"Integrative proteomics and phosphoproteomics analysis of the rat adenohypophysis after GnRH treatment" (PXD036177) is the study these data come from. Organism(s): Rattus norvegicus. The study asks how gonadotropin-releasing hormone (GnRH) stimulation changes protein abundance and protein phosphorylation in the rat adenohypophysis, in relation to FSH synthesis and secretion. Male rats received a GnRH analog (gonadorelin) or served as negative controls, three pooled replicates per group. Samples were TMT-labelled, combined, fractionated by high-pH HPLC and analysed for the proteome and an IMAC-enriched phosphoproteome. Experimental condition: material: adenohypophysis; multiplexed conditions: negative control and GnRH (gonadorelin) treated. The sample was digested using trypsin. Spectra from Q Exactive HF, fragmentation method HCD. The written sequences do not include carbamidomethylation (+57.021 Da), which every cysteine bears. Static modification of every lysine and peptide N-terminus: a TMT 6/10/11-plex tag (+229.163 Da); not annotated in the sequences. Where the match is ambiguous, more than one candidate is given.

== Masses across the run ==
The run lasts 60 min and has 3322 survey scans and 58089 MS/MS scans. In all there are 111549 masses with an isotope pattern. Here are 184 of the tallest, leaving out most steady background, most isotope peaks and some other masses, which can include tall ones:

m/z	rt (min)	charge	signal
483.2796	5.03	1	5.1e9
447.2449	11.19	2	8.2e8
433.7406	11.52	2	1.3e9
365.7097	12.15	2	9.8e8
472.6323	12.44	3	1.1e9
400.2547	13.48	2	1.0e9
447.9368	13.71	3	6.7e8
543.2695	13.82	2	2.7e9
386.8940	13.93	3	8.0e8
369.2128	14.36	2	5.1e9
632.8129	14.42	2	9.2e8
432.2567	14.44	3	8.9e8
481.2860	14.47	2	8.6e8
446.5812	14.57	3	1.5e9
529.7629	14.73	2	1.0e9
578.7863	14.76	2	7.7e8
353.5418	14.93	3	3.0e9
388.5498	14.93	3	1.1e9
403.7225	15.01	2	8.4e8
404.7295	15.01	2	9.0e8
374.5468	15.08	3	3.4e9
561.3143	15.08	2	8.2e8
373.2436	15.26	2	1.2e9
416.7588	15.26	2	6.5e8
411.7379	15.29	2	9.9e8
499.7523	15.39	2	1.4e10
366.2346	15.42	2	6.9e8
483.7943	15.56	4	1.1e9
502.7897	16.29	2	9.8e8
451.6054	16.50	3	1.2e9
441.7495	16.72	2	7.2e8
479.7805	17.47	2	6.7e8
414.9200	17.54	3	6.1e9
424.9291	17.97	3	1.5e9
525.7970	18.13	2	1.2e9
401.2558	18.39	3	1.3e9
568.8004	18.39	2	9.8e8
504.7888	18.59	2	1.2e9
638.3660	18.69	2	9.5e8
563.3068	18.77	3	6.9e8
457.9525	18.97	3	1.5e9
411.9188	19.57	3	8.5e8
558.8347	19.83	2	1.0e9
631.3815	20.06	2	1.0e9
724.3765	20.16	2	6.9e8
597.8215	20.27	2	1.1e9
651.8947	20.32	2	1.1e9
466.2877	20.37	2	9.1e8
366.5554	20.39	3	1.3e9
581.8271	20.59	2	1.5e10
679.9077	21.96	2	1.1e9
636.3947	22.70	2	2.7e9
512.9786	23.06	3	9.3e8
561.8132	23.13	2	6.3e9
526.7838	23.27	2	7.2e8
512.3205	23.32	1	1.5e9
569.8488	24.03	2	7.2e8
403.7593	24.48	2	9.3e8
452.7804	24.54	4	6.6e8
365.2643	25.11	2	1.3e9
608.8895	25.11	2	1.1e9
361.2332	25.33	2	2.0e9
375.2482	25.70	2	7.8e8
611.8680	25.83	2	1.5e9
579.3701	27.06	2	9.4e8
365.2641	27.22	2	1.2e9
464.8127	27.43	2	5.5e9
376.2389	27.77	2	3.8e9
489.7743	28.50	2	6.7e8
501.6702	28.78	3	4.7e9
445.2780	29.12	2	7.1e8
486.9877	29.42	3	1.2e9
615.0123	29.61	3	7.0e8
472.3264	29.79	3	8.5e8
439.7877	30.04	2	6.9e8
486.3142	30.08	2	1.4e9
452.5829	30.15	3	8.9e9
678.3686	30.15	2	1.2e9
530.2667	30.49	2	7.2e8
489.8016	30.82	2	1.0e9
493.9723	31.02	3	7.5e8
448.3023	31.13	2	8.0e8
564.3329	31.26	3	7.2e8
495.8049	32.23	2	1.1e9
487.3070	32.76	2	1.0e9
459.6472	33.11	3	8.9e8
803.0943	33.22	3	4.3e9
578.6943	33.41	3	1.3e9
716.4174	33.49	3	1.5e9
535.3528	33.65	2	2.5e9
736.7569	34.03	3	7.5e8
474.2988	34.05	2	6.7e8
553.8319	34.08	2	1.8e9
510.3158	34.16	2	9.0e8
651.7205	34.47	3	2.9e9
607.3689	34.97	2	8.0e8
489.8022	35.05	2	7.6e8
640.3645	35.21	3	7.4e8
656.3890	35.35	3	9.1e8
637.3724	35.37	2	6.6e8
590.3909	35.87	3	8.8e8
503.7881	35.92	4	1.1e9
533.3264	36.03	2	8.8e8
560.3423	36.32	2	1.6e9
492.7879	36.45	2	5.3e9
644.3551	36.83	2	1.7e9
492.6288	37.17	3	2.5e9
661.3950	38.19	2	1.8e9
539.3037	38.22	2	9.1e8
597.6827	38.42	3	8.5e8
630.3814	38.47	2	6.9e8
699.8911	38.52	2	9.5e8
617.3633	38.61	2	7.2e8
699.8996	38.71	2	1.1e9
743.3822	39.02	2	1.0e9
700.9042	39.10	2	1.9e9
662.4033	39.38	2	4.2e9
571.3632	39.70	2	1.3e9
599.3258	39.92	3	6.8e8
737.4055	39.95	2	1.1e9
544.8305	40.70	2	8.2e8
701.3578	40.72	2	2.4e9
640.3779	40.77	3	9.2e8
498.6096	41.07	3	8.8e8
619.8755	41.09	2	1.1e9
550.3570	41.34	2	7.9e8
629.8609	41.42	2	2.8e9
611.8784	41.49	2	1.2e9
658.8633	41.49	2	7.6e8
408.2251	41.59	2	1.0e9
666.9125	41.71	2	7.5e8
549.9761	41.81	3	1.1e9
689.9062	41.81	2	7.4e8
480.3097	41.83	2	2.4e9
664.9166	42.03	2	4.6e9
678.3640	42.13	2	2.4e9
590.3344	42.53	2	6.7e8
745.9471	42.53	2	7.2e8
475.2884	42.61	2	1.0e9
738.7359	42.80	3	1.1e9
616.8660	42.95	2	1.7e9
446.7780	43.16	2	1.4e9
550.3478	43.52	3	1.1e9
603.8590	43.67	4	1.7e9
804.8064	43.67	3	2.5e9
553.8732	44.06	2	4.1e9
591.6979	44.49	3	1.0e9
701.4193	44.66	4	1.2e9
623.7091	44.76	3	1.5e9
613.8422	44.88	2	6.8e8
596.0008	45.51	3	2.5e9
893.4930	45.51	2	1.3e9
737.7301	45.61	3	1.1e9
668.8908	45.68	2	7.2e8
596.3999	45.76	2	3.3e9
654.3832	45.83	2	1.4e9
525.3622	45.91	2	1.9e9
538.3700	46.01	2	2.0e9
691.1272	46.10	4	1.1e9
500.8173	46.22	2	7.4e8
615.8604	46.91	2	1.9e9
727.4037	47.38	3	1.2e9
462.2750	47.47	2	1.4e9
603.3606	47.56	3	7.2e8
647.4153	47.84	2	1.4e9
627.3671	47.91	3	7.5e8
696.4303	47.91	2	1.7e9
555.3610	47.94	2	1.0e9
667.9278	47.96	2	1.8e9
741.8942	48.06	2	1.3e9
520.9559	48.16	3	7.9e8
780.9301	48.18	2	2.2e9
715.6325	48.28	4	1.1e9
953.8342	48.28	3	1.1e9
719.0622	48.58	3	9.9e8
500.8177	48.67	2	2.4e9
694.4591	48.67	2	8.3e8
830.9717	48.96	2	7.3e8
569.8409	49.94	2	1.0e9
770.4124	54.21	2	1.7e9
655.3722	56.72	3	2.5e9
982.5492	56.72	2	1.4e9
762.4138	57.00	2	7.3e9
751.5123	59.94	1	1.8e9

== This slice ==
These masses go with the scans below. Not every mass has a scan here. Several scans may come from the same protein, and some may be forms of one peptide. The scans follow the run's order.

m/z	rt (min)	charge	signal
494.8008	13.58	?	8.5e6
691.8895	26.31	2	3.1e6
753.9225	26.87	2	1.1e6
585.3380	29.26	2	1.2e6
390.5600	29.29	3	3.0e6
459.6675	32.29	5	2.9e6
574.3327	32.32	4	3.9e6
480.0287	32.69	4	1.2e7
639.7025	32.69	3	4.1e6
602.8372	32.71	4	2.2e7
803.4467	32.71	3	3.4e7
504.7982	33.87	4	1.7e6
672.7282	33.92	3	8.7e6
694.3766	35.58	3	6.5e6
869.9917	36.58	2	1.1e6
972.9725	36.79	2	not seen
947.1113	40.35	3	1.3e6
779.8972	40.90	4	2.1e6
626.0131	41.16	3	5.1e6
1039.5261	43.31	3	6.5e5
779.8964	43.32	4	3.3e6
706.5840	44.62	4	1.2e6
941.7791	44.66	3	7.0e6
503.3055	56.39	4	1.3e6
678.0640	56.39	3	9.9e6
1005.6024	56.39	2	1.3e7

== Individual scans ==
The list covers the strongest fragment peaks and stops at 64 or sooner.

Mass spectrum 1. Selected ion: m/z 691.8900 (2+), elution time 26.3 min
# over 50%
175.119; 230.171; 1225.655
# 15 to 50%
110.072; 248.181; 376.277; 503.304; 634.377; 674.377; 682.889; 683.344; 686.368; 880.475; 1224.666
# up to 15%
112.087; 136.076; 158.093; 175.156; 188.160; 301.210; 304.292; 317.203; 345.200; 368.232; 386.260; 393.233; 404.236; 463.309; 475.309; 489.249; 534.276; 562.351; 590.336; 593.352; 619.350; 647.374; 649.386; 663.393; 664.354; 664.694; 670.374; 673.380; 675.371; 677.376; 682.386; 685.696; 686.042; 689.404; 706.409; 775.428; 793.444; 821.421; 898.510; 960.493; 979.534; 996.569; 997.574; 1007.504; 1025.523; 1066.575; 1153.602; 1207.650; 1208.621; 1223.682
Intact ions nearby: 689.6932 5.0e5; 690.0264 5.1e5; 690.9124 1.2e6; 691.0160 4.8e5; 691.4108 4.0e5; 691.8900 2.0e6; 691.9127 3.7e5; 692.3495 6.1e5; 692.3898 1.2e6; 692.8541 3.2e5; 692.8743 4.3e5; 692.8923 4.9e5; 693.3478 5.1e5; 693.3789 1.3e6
Proposed peptide: SSVSSGSWK [almost certain, 99%]
Annotated peaks: 230.171 [whole tag] | 376.277 [y1+] | 682.889 [precursor-H2O++] | 880.475 [y6+] | 503.304 [b3+] | 317.203 [b1+] | 404.236 [b2+] | 793.444 [y5+] | 979.534 [y7+] | 677.376 [b5+] | 590.336 [b4+] | 706.409 [y4+] | 1066.575 [y8+] | 345.200 [y4-NH3++] | 821.421 [b7+] | 649.386 [y3+] | 1007.504 [b8+] | 562.351 [y2+] | 475.309 [a3+] | 775.428 [y5-H2O+]

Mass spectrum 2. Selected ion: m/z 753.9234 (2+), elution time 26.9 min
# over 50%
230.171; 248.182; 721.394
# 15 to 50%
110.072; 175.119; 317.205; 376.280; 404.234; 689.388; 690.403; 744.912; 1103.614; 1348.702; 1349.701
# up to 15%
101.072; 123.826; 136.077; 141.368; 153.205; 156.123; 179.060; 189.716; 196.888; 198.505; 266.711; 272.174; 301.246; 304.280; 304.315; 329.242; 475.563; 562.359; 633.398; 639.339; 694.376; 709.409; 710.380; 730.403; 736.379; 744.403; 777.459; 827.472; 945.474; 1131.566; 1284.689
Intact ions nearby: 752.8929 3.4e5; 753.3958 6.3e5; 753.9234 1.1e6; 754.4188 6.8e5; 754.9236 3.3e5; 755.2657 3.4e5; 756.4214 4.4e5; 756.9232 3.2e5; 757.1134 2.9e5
Proposed peptide: SSPSAASGAWK [almost certain, 99%]
Annotated peaks: 230.171 [whole tag] | 376.280 [y1+] | 404.234 [b2+] | 1103.614 [y9+] | 690.403 [y4+] | 744.912 [precursor-H2O++] | 317.205 [b1+] | 562.359 [y2+] | 777.459 [y5+] | 730.403 [b6+] | 945.474 [b9+] | 633.398 [y3+] | 1131.566 [b10+]

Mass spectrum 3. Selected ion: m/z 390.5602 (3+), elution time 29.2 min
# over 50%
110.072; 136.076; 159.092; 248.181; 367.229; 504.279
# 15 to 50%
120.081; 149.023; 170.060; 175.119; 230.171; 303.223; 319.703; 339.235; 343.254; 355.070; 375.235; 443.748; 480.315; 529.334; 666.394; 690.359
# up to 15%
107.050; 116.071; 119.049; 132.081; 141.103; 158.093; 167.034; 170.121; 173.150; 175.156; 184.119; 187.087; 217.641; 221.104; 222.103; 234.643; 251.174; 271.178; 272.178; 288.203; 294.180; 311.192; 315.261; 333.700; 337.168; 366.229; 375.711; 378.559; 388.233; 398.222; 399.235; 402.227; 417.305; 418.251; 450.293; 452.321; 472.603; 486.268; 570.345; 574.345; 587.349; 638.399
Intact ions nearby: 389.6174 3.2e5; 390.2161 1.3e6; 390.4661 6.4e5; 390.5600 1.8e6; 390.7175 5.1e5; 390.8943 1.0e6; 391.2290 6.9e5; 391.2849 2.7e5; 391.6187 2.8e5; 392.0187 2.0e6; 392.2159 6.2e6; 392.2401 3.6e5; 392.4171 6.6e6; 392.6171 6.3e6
Proposed peptide: HIWESLR [almost certain, 99%]
Annotated peaks: 367.229 [b1+] | 159.092 [W immonium] | 110.072 [H immonium] | 504.279 [y4+] | 230.171 [whole tag] | 175.119 [y1+] | 480.315 [b2+] | 690.359 [y5+] | 375.235 [y3+] | 666.394 [b3+] | 339.235 [a1+] | 486.268 [y4-H2O+] | 158.093 [y1-NH3+] | 638.399 [a3+] | 184.119 [b1++] | 333.700 [b3++] | 337.168 [y5-NH3++] | 402.227 [y6++] | 452.321 [a2+] | 288.203 [y2+] | 271.178 [y2-NH3+] | 398.222 [b4++]

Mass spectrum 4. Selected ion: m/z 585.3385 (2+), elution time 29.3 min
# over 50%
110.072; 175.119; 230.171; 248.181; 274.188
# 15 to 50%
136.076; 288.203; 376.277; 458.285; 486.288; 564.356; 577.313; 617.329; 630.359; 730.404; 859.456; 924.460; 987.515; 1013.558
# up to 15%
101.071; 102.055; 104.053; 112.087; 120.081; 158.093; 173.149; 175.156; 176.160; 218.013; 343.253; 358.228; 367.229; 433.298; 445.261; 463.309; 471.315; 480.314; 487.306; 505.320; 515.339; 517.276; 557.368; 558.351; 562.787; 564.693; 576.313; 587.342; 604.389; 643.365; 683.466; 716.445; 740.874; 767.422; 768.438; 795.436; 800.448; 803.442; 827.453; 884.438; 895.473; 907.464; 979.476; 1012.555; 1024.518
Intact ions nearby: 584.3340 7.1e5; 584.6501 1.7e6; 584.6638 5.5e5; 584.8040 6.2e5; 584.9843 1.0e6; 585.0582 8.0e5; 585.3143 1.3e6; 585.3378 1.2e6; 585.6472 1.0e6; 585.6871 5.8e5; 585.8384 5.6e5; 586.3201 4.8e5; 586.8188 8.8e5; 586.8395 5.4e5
Same neutral mass as scan 3, in a different charge state and at about the same time. The peaks in common include that scan's b1+, b2+, y1+ and y2+.
Proposed peptide: HIWESLR [almost certain, 99%]
Annotated peaks: 110.072 [H immonium] | 230.171 [whole tag] | 175.119 [y1+] | 288.203 [y2+] | 158.093 [y1-NH3+] | 367.229 [b1+] | 102.055 [E immonium] | 480.314 [b2+] | 803.442 [y6+] | 112.087 [R-NH3 immonium] | 795.436 [b4+]

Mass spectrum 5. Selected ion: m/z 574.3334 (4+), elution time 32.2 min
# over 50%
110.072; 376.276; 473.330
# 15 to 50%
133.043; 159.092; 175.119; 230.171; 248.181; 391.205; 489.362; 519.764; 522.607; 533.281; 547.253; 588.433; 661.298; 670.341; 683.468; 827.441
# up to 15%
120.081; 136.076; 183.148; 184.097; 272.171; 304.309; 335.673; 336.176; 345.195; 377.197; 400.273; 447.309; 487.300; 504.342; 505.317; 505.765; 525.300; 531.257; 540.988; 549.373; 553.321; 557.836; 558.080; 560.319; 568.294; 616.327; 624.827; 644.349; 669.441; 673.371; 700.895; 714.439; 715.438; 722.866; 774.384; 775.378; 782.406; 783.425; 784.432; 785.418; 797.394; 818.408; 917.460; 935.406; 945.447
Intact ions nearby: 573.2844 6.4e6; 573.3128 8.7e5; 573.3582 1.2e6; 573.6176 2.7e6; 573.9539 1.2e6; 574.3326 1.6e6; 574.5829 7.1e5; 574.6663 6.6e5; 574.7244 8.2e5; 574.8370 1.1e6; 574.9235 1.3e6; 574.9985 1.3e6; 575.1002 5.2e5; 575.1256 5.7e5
Proposed peptide: DGELHIAEHPAGHLVLK [almost certain, 99%]
Annotated peaks: 110.072 [H immonium] | 376.276 [y1+] | 230.171 [whole tag] | 489.362 [y2+] | 391.205 [b5++] | 588.433 [y3+] | 644.349 [b4+] | 616.327 [b9++] | 531.257 [b3+] | 797.394 [b13++] | 345.195 [b1+]

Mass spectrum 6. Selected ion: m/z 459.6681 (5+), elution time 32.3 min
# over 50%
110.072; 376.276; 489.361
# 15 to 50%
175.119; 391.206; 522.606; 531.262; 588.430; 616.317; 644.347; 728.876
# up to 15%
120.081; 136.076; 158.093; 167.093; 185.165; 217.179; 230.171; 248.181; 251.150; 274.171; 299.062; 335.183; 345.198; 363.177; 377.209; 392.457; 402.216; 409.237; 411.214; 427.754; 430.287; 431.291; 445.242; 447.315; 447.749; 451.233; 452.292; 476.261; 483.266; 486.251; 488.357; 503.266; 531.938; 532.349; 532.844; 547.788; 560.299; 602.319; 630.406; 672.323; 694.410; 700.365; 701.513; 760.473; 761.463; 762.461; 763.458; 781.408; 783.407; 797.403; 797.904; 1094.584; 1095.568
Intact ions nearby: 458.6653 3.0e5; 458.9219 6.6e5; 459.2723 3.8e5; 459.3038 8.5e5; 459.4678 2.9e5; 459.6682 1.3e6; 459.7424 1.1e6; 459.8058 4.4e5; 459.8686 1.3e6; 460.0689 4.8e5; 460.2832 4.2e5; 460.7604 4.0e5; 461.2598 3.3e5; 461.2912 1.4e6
The same neutral mass as scan 5, at another charge and at about the same time. Recurring here: scan 5's b3+, b4+, b5++, b9++, b13++, y1+, y2+ and y3+.
Proposed peptide: DGELHIAEHPAGHLVLK [almost certain, 99%]
Annotated peaks: 110.072 [H immonium] | 489.361 [y2+] | 376.276 [y1+] | 391.206 [b5++] | 588.430 [y3+] | 728.876 [b12++] | 531.262 [b3+] | 644.347 [b4+] | 616.317 [b9++] | 230.171 [whole tag] | 547.788 [b8++] | 531.938 [b13+++] | 363.177 [int. HPAG] | 700.365 [b11++] | 447.749 [b6++] | 483.266 [b7++] | 476.261 [int. PAGHL] | 411.214 [b9+++] | 797.904 [b13++ 13C] | 797.403 [b13++] | 781.408 [b5+] | 345.198 [b1+] | 402.216 [b2+] | 486.251 [b12+++] | 451.233 [int. HIAE] | 701.513 [y4+] | 251.150 [int. LH] | 532.349 [y8++] | 503.266 [a3+]

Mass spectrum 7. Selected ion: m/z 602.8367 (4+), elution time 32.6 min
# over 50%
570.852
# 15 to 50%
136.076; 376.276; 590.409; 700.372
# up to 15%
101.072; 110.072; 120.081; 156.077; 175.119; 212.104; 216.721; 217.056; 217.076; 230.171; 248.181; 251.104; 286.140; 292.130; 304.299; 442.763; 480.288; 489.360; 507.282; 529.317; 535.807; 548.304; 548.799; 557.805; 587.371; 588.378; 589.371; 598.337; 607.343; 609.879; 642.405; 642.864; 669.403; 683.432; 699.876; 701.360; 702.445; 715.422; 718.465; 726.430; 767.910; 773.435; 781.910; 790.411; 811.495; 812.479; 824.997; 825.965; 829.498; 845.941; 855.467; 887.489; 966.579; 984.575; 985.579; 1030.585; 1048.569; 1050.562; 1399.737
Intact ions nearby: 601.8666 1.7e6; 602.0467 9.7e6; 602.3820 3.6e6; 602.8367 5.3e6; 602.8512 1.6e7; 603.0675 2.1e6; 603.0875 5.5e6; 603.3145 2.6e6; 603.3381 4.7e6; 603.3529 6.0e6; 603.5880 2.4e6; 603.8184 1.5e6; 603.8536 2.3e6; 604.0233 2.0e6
Proposed peptide: RVEAAQETVADYQQTIK [almost certain, 99%]
Annotated peaks: 700.372 [b11++] | 136.076 [Y immonium] | 376.276 [y1+] | 590.409 [y3+] | 489.360 [y2+] | 557.805 [b8++] | 230.171 [whole tag] | 101.072 [Q immonium] | 607.343 [b9++] | 718.465 [y4+] | 507.282 [b7++] | 781.910 [b12++] | 548.799 [b8-H2O++] | 642.864 [b10++] | 598.337 [y8++] | 292.130 [int. YQ] | 845.941 [b13++] | 442.763 [b6++] | 829.498 [y5-NH3+] | 1399.737 [b11+] | 286.140 [int. VAD]

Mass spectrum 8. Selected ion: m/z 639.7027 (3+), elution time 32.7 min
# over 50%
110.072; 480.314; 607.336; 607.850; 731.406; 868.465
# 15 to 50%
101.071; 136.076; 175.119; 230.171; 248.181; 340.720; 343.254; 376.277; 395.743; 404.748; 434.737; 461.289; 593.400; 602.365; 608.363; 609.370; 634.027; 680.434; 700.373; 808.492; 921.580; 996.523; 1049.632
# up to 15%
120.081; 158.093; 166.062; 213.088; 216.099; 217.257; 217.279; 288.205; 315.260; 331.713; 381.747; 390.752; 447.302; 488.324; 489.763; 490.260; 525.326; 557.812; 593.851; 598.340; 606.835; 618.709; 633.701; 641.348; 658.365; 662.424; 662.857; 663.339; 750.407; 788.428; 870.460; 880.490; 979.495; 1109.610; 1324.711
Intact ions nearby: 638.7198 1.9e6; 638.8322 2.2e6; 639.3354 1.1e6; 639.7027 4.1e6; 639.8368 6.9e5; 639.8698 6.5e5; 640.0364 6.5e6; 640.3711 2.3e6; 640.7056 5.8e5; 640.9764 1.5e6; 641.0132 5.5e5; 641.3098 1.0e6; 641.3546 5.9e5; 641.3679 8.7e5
Proposed peptide: LHISQLQHENSILR [almost certain, 99%]
Annotated peaks: 110.072 [H immonium] | 868.465 [y7+] | 731.406 [y6+] | 480.314 [b2+] | 175.119 [y1+] | 230.171 [whole tag] | 404.748 [b5++] | 395.743 [b5-H2O++] | 434.737 [y7++] | 602.365 [y5+] | 996.523 [y8+] | 101.071 [Q immonium] | 634.027 [precursor-NH3+++] | 808.492 [b5+] | 343.254 [b1+] | 593.400 [b3+] | 340.720 [b4++] | 1049.632 [b7+] | 680.434 [b4+] | 921.580 [b6+] | 461.289 [b6++] | 1109.610 [y9+] | 979.495 [y8-NH3+] | 658.365 [b9++] | 315.260 [a1+] | 525.326 [b7++] | 331.713 [b4-H2O++] | 488.324 [y4+] | 216.099 [int. SQ] | 490.260 [y8-NH3++] | 158.093 [y1-NH3+] | 633.701 [precursor-H2O+++] | 489.763 [y8-H2O++] | 288.205 [y2+] | 1324.711 [y11+] | 662.424 [b4-H2O+] | 750.407 [b11-NH3++] | 593.851 [b8++] | 662.857 [y11++]

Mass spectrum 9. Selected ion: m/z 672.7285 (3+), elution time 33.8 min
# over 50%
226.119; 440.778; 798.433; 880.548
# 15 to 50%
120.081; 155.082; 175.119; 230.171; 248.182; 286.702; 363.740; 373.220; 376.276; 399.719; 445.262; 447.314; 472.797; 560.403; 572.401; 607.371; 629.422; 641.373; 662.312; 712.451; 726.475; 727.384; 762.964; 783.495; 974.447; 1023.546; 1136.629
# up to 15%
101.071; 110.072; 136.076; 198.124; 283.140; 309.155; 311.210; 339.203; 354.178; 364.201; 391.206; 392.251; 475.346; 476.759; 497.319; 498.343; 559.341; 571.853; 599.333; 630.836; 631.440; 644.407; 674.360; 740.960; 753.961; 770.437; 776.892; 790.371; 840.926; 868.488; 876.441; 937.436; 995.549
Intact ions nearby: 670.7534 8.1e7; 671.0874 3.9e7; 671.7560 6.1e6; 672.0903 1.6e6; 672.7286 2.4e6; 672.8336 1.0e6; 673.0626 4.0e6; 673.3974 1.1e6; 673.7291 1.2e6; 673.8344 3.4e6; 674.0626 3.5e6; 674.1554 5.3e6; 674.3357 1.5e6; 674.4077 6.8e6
Proposed peptide: GGTPGQAPGALPGPGPVK [almost certain, 99%]
Annotated peaks: 880.548 [y7+] | 798.433 [b7+] | 440.778 [y7++] | 226.119 [int. APG] | 376.276 [y1+] | 363.740 [y5++] | 155.082 [int. PG] | 726.475 [y5+] | 1023.546 [b10+] | 230.171 [whole tag] | 572.401 [y3+] | 445.262 [b3+] | 1136.629 [b11+] | 783.495 [y6+] | 629.422 [y4+] | 286.702 [y3++] | 392.251 [y6++] | 309.155 [int. PGPG] | 101.071 [Q immonium] | 339.203 [int. PGAL] | 770.437 [a7+] | 283.140 [int. PGQ] | 599.333 [b5+] | 354.178 [int. PGQA] | 497.319 [y8++] | 995.549 [a10+] | 475.346 [y2+]
Likely co-fragmented peptide: SLFPGHPHSAYEQAFQGDESVR (4+), giving 175.119 [y1+] | 662.312 [y6+] | 790.371 [y7+] | 868.488 [b6+] | 937.436 [y8+]

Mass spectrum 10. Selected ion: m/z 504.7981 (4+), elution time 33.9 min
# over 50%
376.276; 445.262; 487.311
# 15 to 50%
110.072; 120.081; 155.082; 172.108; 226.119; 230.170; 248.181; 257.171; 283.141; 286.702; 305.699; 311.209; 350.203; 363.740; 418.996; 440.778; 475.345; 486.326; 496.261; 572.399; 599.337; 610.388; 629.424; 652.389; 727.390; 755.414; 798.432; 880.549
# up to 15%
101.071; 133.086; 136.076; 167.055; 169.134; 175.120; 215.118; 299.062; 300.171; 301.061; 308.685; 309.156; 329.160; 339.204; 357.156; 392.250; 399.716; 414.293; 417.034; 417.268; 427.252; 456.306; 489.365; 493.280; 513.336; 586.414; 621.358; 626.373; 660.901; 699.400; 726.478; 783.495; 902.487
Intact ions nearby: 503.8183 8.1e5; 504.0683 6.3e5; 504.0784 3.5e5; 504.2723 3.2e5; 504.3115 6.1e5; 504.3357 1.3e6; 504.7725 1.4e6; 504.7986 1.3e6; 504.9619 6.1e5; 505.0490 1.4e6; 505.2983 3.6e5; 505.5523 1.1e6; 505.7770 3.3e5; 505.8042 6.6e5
Same neutral mass as scan 9, in a different charge state and at about the same time. The peaks in common include that scan's y3++, y4+, y5+, y5++, y6+, y6++, y7+ and y7++.
Proposed peptide: GGTPGQAPGALPGPGPVK [almost certain, 99%]
Annotated peaks: 376.276 [y1+] | 445.262 [b3+] | 230.170 [whole tag] | 226.119 [int. APG] | 572.399 [y3+] | 880.549 [y7+] | 727.390 [b6+] | 440.778 [y7++] | 798.432 [b7+] | 286.702 [y3++] | 629.424 [y4+] | 599.337 [b5+] | 363.740 [y5++] | 283.141 [int. PGQ] | 475.345 [y2+] | 418.996 [y16++++] | 493.280 [int. PGALPG] | 339.204 [int. PGAL] | 101.071 [Q immonium] | 726.478 [y5+] | 309.156 [int. PGPG] | 699.400 [a6+] | 783.495 [y6+] | 417.268 [a3+] | 392.250 [y6++] | 427.252 [b3-H2O+]

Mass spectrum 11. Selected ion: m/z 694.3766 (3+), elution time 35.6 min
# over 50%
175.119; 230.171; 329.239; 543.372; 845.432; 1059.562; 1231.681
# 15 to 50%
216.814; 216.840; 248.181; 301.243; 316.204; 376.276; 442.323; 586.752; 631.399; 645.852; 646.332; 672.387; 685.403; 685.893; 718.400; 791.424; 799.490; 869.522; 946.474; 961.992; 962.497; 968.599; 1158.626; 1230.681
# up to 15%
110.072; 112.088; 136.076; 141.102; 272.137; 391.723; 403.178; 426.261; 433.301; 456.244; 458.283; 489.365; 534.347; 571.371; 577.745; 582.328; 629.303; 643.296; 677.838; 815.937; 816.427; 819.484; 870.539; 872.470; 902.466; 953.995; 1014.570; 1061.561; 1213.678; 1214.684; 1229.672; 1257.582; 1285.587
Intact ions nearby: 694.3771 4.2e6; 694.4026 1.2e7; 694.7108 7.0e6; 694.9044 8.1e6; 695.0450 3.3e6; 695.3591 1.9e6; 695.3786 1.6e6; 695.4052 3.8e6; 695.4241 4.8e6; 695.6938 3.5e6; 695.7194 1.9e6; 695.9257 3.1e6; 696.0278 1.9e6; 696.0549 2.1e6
Proposed peptide: AETDTGKEPWGLYR [highly likely, 90%]
Annotated peaks: 230.171 [whole tag] | 175.119 [y1+] | 718.400 [y10++] | 646.332 [b4+] | 645.852 [b8++] | 791.424 [y6+] | 872.470 [b12++] | 815.937 [b11++] | 902.466 [y7-H2O+] | 953.995 [b13++] | 112.088 [R-NH3 immonium] | 136.076 [Y immonium]

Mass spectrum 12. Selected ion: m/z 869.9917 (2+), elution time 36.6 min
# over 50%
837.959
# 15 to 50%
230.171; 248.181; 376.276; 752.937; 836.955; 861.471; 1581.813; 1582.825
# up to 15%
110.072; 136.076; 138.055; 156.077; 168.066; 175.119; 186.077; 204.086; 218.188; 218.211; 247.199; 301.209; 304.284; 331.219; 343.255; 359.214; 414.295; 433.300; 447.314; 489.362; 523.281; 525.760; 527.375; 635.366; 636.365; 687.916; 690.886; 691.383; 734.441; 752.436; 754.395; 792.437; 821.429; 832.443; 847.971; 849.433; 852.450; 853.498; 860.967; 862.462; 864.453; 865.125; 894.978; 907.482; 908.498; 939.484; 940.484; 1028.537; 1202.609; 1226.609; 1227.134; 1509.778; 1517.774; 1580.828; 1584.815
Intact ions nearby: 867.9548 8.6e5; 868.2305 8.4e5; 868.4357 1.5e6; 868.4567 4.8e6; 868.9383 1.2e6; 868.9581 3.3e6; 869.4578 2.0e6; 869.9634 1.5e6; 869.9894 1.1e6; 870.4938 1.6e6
Proposed peptide: none found

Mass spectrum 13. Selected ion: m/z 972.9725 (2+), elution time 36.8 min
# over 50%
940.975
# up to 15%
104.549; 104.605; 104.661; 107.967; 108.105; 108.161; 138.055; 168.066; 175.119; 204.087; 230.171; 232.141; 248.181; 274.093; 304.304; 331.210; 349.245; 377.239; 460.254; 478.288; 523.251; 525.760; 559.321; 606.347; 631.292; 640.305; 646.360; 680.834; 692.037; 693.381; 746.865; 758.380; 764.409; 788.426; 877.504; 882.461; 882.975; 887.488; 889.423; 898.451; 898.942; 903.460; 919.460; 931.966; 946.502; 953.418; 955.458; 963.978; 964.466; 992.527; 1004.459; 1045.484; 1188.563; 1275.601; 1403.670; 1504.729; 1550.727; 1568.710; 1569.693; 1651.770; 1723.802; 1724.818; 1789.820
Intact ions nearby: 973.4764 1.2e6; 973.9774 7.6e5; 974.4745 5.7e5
Proposed peptide: FTQSALDCM[+15.9949]SVEVGR [almost certain, 99%]
Annotated peaks: 940.975 [precursor-CH4SO++] | 230.171 [whole tag] | 992.527 [b7+] | 377.239 [b1+] | 889.423 [y8-CH4SO+] | 964.466 [precursor-NH3++] | 331.210 [y3+] | 953.418 [y8+] | 606.347 [b3+] | 764.409 [b5+] | 478.288 [b2+] | 963.978 [precursor-H2O++] | 877.504 [b6+] | 175.119 [y1+] | 349.245 [a1+] | 1275.601 [y12-CH4SO+] | 693.381 [b4+] | 460.254 [y4+] | 1568.710 [y14+] | 559.321 [y5+] | 232.141 [y2+] | 1403.670 [y13-CH4SO+] | 646.360 [y6+] | 1188.563 [y11-CH4SO+]

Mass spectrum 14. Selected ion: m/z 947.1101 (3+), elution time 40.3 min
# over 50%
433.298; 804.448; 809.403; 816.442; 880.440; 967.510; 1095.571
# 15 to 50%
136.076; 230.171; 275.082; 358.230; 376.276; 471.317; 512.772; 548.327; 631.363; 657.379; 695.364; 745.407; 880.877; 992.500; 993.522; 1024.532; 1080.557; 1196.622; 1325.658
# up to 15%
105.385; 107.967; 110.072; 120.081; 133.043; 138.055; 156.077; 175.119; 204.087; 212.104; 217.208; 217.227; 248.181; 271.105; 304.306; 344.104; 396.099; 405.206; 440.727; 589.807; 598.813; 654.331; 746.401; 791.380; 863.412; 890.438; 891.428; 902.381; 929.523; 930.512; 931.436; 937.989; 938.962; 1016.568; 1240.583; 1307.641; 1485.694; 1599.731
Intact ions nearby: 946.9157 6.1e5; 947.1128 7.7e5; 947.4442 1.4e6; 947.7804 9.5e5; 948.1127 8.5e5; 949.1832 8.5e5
Proposed peptide: QIGEFYGATECNCSIANM[+15.9949]DGK [almost certain, 99%]
Annotated peaks: 880.440 [y6+] | 433.298 [y2+] | 1095.571 [b8+] | 804.448 [b5+] | 809.403 [y5+] | 967.510 [b6+] | 816.442 [y6-CH4SO+] | 548.327 [y3+] | 1325.658 [b10+] | 657.379 [b4+] | 1024.532 [b7+] | 745.407 [y5-CH4SO+] | 1196.622 [b9+] | 376.276 [y1+] | 136.076 [Y immonium] | 695.364 [y4+] | 230.171 [whole tag] | 993.522 [y7+] | 1080.557 [y8+] | 275.082 [int. CN] | 358.230 [b1+] | 631.363 [y4-CH4SO+] | 471.317 [b2+] | 133.043 [C(cam) immonium] | 1485.694 [b11+] | 929.523 [y7-CH4SO+] | 1240.583 [y9+] | 863.412 [y6-NH3+] | 120.081 [F immonium] | 1307.641 [b10-H2O+] | 440.727 [y6++] | 1599.731 [b12+] | 405.206 [y5++]

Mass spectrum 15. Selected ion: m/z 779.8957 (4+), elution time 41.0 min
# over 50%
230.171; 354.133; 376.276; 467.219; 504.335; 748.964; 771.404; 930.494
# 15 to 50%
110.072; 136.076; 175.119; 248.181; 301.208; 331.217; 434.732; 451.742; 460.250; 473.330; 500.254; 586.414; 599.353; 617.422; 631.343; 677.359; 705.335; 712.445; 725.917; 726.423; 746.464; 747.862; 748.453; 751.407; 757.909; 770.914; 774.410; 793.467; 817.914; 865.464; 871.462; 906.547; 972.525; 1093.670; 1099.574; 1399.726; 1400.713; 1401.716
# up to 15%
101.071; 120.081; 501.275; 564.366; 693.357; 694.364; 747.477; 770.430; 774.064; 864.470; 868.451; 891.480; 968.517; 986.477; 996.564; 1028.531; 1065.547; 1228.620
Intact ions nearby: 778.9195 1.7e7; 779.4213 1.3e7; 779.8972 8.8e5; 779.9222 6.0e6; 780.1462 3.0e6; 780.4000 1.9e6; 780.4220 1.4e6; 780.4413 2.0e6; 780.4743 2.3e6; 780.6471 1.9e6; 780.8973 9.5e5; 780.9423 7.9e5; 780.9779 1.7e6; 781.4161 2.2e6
Proposed peptide: AGMAAIADPHNQLDPNSM[+15.9949]YQELQK [highly likely, 90%]
Annotated peaks: 376.276 [y1+] | 930.494 [b8+] | 230.171 [whole tag] | 504.335 [y2+] | 817.914 [b14++] | 136.076 [Y immonium] | 301.208 [b1+] | 617.422 [y3+] | 746.464 [y4+] | 705.335 [int. PHNQLD] | 726.423 [b6-H2O+] | 110.072 [H immonium] | 631.343 [b5+] | 101.071 [Q immonium] | 693.357 [y9++]

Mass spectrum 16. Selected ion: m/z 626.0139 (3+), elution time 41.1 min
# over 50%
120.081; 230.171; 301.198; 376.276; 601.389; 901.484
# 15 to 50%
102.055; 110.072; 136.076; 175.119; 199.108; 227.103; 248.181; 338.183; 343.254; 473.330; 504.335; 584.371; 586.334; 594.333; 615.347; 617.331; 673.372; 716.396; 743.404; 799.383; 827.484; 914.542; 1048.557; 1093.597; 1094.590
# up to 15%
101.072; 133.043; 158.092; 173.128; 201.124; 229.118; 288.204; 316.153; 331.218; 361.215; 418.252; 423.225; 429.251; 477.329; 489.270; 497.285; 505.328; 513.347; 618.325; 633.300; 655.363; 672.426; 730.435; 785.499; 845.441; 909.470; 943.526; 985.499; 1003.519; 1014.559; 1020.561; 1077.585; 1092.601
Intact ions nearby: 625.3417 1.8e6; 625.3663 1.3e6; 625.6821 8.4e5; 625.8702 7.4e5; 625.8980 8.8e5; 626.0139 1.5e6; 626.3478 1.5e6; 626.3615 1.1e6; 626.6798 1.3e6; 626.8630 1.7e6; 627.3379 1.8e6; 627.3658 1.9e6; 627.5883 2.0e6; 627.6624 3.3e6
Proposed peptide: TSPASLDFPEPQK at M+1 [almost certain, 99%]
Annotated peaks: 601.389 [y3+] | 376.276 [y1+] | 120.081 [F immonium] | 230.171 [whole tag] | 901.484 [b7+] | 301.198 [y3++] | 827.484 [y5+] | 227.103 [int. PE] | 504.335 [y2+] | 673.372 [b5+] | 1048.557 [b8+] | 586.334 [b4+] | 199.108 [int. PE-CO] | 102.055 [E immonium] | 418.252 [b2+] | 655.363 [b5-H2O+] | 101.072 [Q immonium] | 173.128 [int. SL-CO] | 201.124 [int. SL] | 730.435 [y4+] | 331.218 [b1+] | 1020.561 [a8+] | 316.153 [int. SLD] | 229.118 [int. LD]

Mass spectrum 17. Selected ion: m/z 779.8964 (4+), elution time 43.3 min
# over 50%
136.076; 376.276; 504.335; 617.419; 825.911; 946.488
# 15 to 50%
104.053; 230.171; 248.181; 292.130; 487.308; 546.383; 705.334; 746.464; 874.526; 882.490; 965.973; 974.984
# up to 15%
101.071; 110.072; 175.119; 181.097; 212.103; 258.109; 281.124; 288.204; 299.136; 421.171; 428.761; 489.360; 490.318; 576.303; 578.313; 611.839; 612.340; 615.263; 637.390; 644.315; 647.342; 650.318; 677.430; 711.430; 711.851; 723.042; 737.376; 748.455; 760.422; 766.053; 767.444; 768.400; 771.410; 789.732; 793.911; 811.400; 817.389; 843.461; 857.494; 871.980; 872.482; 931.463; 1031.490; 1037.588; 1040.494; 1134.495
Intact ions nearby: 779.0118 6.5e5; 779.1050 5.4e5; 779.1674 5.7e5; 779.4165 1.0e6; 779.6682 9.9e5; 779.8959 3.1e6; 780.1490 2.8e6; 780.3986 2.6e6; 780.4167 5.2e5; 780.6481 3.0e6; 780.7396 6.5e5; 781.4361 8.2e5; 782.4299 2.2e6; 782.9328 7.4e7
Proposed peptide: unassigned

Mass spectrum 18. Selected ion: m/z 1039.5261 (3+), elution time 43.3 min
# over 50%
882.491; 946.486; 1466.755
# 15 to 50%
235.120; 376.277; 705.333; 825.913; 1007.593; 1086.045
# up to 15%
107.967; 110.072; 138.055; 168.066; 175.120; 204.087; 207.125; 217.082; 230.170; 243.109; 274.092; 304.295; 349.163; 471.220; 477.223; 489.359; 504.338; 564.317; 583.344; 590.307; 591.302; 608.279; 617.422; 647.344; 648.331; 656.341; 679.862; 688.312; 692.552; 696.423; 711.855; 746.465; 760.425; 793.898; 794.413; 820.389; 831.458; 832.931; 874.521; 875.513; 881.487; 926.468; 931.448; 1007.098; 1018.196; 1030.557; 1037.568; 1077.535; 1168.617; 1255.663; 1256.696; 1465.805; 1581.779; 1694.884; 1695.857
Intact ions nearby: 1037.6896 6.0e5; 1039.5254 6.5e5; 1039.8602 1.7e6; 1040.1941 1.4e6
Proposed peptide: not identified

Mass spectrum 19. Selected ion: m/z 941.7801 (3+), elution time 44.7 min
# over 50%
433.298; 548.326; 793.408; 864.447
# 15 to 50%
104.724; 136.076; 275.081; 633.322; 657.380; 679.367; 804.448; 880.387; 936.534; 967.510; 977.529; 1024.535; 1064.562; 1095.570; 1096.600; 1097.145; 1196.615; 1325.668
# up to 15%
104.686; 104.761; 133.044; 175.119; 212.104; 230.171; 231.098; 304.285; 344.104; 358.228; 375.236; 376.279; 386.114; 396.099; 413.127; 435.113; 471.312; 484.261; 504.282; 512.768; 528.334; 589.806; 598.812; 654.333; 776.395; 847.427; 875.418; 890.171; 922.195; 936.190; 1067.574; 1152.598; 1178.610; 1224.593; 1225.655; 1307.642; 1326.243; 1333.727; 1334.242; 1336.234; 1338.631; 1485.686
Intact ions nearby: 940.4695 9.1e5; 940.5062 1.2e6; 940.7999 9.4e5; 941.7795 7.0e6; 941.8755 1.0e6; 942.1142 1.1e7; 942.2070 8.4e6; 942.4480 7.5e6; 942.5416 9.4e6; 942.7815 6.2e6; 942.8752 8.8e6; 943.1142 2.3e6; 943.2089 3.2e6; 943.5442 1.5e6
Against scan 14, the neutral mass is about 15.99 Da lighter. Shared peaks include scan 14's b7+, b8+, b9+, b10+, b11+, y1+, y2+ and y3+. Moved by the same mass: that scan's y4+ to 679.367, y5+ to 793.408, y6+ to 864.447, y7+ to 977.529, y8+ to 1064.562.
Proposed peptide: QIGEFYGATECNCSIANMDGK [almost certain, 99%]
Annotated peaks: 864.447 [y6+] | 433.298 [y2+] | 793.408 [y5+] | 548.326 [y3+] | 1095.570 [b8+] | 804.448 [b5+] | 967.510 [b6+] | 657.380 [b4+] | 1325.668 [b10+] | 679.367 [y4+] | 1024.535 [b7+] | 1064.562 [y8+] | 1196.615 [b9+] | 136.076 [Y immonium] | 977.529 [y7+] | 275.081 [int. CN] | 230.171 [whole tag] | 471.312 [b2+] | 133.044 [C(cam) immonium] | 358.228 [b1+] | 847.427 [y6-NH3+] | 376.279 [y1+] | 1224.593 [y9+] | 1485.686 [b11+] | 435.113 [int. CNC] | 1307.642 [b10-H2O+] | 1338.631 [y10+] | 1178.610 [b9-H2O+] | 1067.574 [a8+] | 231.098 [int. TE] | 528.334 [b3+]

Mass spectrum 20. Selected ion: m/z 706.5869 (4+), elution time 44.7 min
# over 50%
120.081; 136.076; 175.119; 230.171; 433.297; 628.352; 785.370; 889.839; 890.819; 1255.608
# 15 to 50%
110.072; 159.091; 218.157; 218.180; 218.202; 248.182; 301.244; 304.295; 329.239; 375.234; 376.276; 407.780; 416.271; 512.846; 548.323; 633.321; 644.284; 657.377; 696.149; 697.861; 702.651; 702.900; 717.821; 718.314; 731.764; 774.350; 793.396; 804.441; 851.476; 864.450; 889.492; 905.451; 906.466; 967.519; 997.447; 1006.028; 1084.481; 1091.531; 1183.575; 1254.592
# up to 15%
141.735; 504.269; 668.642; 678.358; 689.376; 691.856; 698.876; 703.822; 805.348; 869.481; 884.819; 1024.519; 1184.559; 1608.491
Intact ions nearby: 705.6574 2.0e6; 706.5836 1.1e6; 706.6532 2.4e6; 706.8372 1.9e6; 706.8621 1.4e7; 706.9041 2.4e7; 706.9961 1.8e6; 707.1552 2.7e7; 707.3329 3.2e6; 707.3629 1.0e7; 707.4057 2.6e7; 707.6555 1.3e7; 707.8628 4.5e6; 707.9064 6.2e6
The same neutral mass as scan 19, in a different charge state and at about the same time. The peaks in common include scan 19's b5+, b6+, b7+, y1+, y2+, y3+, y5+ and y6+.
Proposed peptide: QIGEFYGATECNCSIANMDGK [highly likely, 90%]
Annotated peaks: 230.171 [whole tag] | 136.076 [Y immonium] | 120.081 [F immonium] | 433.297 [y2+] | 657.377 [b4+] | 548.323 [y3+] | 804.441 [b5+] | 376.276 [y1+] | 416.271 [y2-NH3+] | 864.450 [y6+] | 967.519 [b6+] | 793.396 [y5+] | 1024.519 [b7+] | 805.348 [y12-H2O++]

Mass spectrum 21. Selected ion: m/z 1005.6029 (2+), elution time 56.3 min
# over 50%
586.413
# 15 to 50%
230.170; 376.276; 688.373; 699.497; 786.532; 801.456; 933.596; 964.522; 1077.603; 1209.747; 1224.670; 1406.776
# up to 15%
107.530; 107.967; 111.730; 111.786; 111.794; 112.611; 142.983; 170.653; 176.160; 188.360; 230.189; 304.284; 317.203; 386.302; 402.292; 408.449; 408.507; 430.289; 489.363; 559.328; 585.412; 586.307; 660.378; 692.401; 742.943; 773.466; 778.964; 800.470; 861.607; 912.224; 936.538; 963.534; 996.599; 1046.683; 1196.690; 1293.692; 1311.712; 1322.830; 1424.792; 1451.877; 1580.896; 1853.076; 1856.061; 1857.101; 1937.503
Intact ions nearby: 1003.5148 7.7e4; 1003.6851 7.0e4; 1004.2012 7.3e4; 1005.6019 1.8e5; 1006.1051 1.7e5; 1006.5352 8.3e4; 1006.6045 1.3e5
Proposed peptide: SLEEIYLFSLPIK [about even, 60%]; SLEEIYLFSLPLK [less likely, 35%]
I/L variants: identical fragment masses.
Annotated peaks, taking the likeliest candidate: 586.413 [y3+] | 376.276 [y1+] | 801.456 [b5+] | 964.522 [b6+] | 688.373 [b4+] | 1077.603 [b7+] | 933.596 [y6+] | 786.532 [y5+] | 230.170 [whole tag] | 1224.670 [b8+] | 1406.776 [b10-H2O+] | 1209.747 [y8+] | 699.497 [y4+] | 559.328 [b3+] | 1311.712 [b9+] | 1046.683 [y7+] | 317.203 [b1+] | 1293.692 [b9-H2O+] | 430.289 [b2+] | 773.466 [a5+] | 1451.877 [y10+] | 996.599 [precursor-H2O++] | 660.378 [a4+] | 1322.830 [y9+] | 1424.792 [b10+] | 489.363 [y2+] | 402.292 [a2+]

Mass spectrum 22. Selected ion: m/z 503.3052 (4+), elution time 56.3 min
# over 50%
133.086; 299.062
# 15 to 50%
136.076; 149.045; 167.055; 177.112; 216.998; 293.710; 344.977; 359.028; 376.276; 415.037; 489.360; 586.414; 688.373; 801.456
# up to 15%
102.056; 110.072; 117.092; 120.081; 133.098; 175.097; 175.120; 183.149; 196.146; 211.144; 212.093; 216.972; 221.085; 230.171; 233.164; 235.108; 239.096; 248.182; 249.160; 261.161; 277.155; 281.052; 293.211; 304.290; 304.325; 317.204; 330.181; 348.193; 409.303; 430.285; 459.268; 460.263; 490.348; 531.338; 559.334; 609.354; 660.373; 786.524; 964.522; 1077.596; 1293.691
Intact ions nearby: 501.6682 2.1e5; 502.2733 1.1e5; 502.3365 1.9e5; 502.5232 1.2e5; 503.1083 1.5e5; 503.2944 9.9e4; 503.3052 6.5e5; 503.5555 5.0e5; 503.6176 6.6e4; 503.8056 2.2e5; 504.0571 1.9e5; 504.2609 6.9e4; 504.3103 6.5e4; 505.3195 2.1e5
Proposed peptide: SLEEIYLFSLPIK [about even, 60%]; SLEEIYLFSLPLK [less likely, 35%]
I/L variants: identical fragment masses.
Annotated peaks, taking the likeliest candidate: 376.276 [y1+] | 586.414 [y3+] | 688.373 [b4+] | 136.076 [Y immonium] | 801.456 [b5+] | 489.360 [y2+] | 293.710 [y3++] | 559.334 [b3+] | 120.081 [F immonium] | 964.522 [b6+] | 330.181 [int. LFS-H2O] | 102.056 [E immonium] | 230.171 [whole tag] | 430.285 [b2+] | 786.524 [y5+] | 1077.596 [b7+] | 317.204 [b1+] | 531.338 [a3+] | 660.373 [a4+] | 1293.691 [b9-H2O+] | 348.193 [int. LFS]

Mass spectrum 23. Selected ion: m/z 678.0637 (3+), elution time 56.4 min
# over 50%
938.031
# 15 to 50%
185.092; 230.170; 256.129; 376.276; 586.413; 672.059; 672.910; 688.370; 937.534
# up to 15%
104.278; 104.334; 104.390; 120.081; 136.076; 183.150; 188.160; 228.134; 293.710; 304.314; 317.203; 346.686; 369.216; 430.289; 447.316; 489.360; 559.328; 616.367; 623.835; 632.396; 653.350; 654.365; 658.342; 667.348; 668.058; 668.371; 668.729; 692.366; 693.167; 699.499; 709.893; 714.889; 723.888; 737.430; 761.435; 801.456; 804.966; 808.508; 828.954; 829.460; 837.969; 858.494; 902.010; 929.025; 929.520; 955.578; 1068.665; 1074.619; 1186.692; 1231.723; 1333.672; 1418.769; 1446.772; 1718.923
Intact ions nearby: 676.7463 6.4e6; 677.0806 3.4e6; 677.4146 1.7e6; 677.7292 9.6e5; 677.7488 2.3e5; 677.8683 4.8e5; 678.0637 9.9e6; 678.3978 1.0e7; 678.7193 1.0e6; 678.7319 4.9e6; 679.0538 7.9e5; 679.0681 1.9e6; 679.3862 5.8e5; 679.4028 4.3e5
Proposed peptide: no reliable match

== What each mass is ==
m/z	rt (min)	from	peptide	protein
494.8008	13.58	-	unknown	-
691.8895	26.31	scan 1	SSVSSGSWK	Champ1
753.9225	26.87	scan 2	SSPSAASGAWK	Champ1
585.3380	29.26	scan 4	HIWESLR	Pum3
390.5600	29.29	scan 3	HIWESLR	Pum3
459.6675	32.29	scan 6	DGELHIAEHPAGHLVLK	Pum3
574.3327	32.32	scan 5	DGELHIAEHPAGHLVLK	Pum3
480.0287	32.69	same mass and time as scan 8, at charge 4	LHISQLQHENSILR	Dctn1
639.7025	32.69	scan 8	LHISQLQHENSILR	Dctn1
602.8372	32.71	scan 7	RVEAAQETVADYQQTIK	Dctn1
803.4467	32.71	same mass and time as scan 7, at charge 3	RVEAAQETVADYQQTIK	Dctn1
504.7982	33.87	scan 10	GGTPGQAPGALPGPGPVK	Dctn1
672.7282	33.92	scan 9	GGTPGQAPGALPGPGPVK	Dctn1
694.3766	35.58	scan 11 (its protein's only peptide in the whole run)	AETDTGKEPWGLYR	Sars2 (rests on one peptide)
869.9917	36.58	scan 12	unknown	-
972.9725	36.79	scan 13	FTQSALDCM[+15.9949]SVEVGR	Dctn1
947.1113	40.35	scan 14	QIGEFYGATECNCSIANM[+15.9949]DGK	Slc27a1
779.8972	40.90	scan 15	AGMAAIADPHNQLDPNSM[+15.9949]YQELQK	a variant or close relative of Slc27a1
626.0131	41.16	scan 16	TSPASLDFPEPQK at M+1	Champ1
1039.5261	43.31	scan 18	unknown	-
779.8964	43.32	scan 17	unknown	-
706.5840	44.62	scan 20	QIGEFYGATECNCSIANMDGK	Slc27a1
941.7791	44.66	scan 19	QIGEFYGATECNCSIANMDGK	Slc27a1
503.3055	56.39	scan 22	SLEEIYLFSLPIK (I or L uncertain)	Rps2
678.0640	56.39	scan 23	unknown	-
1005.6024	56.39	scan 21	SLEEIYLFSLPIK (I or L uncertain)	Rps2

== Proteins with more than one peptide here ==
- Scans 1, 2 and 16: 3 peptides of Chromosome alignment-maintaining phosphoprotein 1 (Champ1, A6IWF8). These scans cover residues 315-325, 362-370 and 447-459 of its 801 residues.
- Scans 3, 4, 5 and 6: 2 peptides of Pumilio homolog 3 (Pum3, Q562C7). These scans cover residues 139-145 and 542-558 of its 647 residues.
- Scans 7, 8, 9, 10 and 13: 4 peptides of Dynactin subunit 1 (Dctn1, P28023). These scans cover residues 501-517, 751-765, 1070-1087 and 1101-1114 of its 1280 residues.
- Scans 14, 15, 19 and 20: 2 peptides of Long-chain fatty acid transport protein 1 (Slc27a1, P97849) or of its close relatives.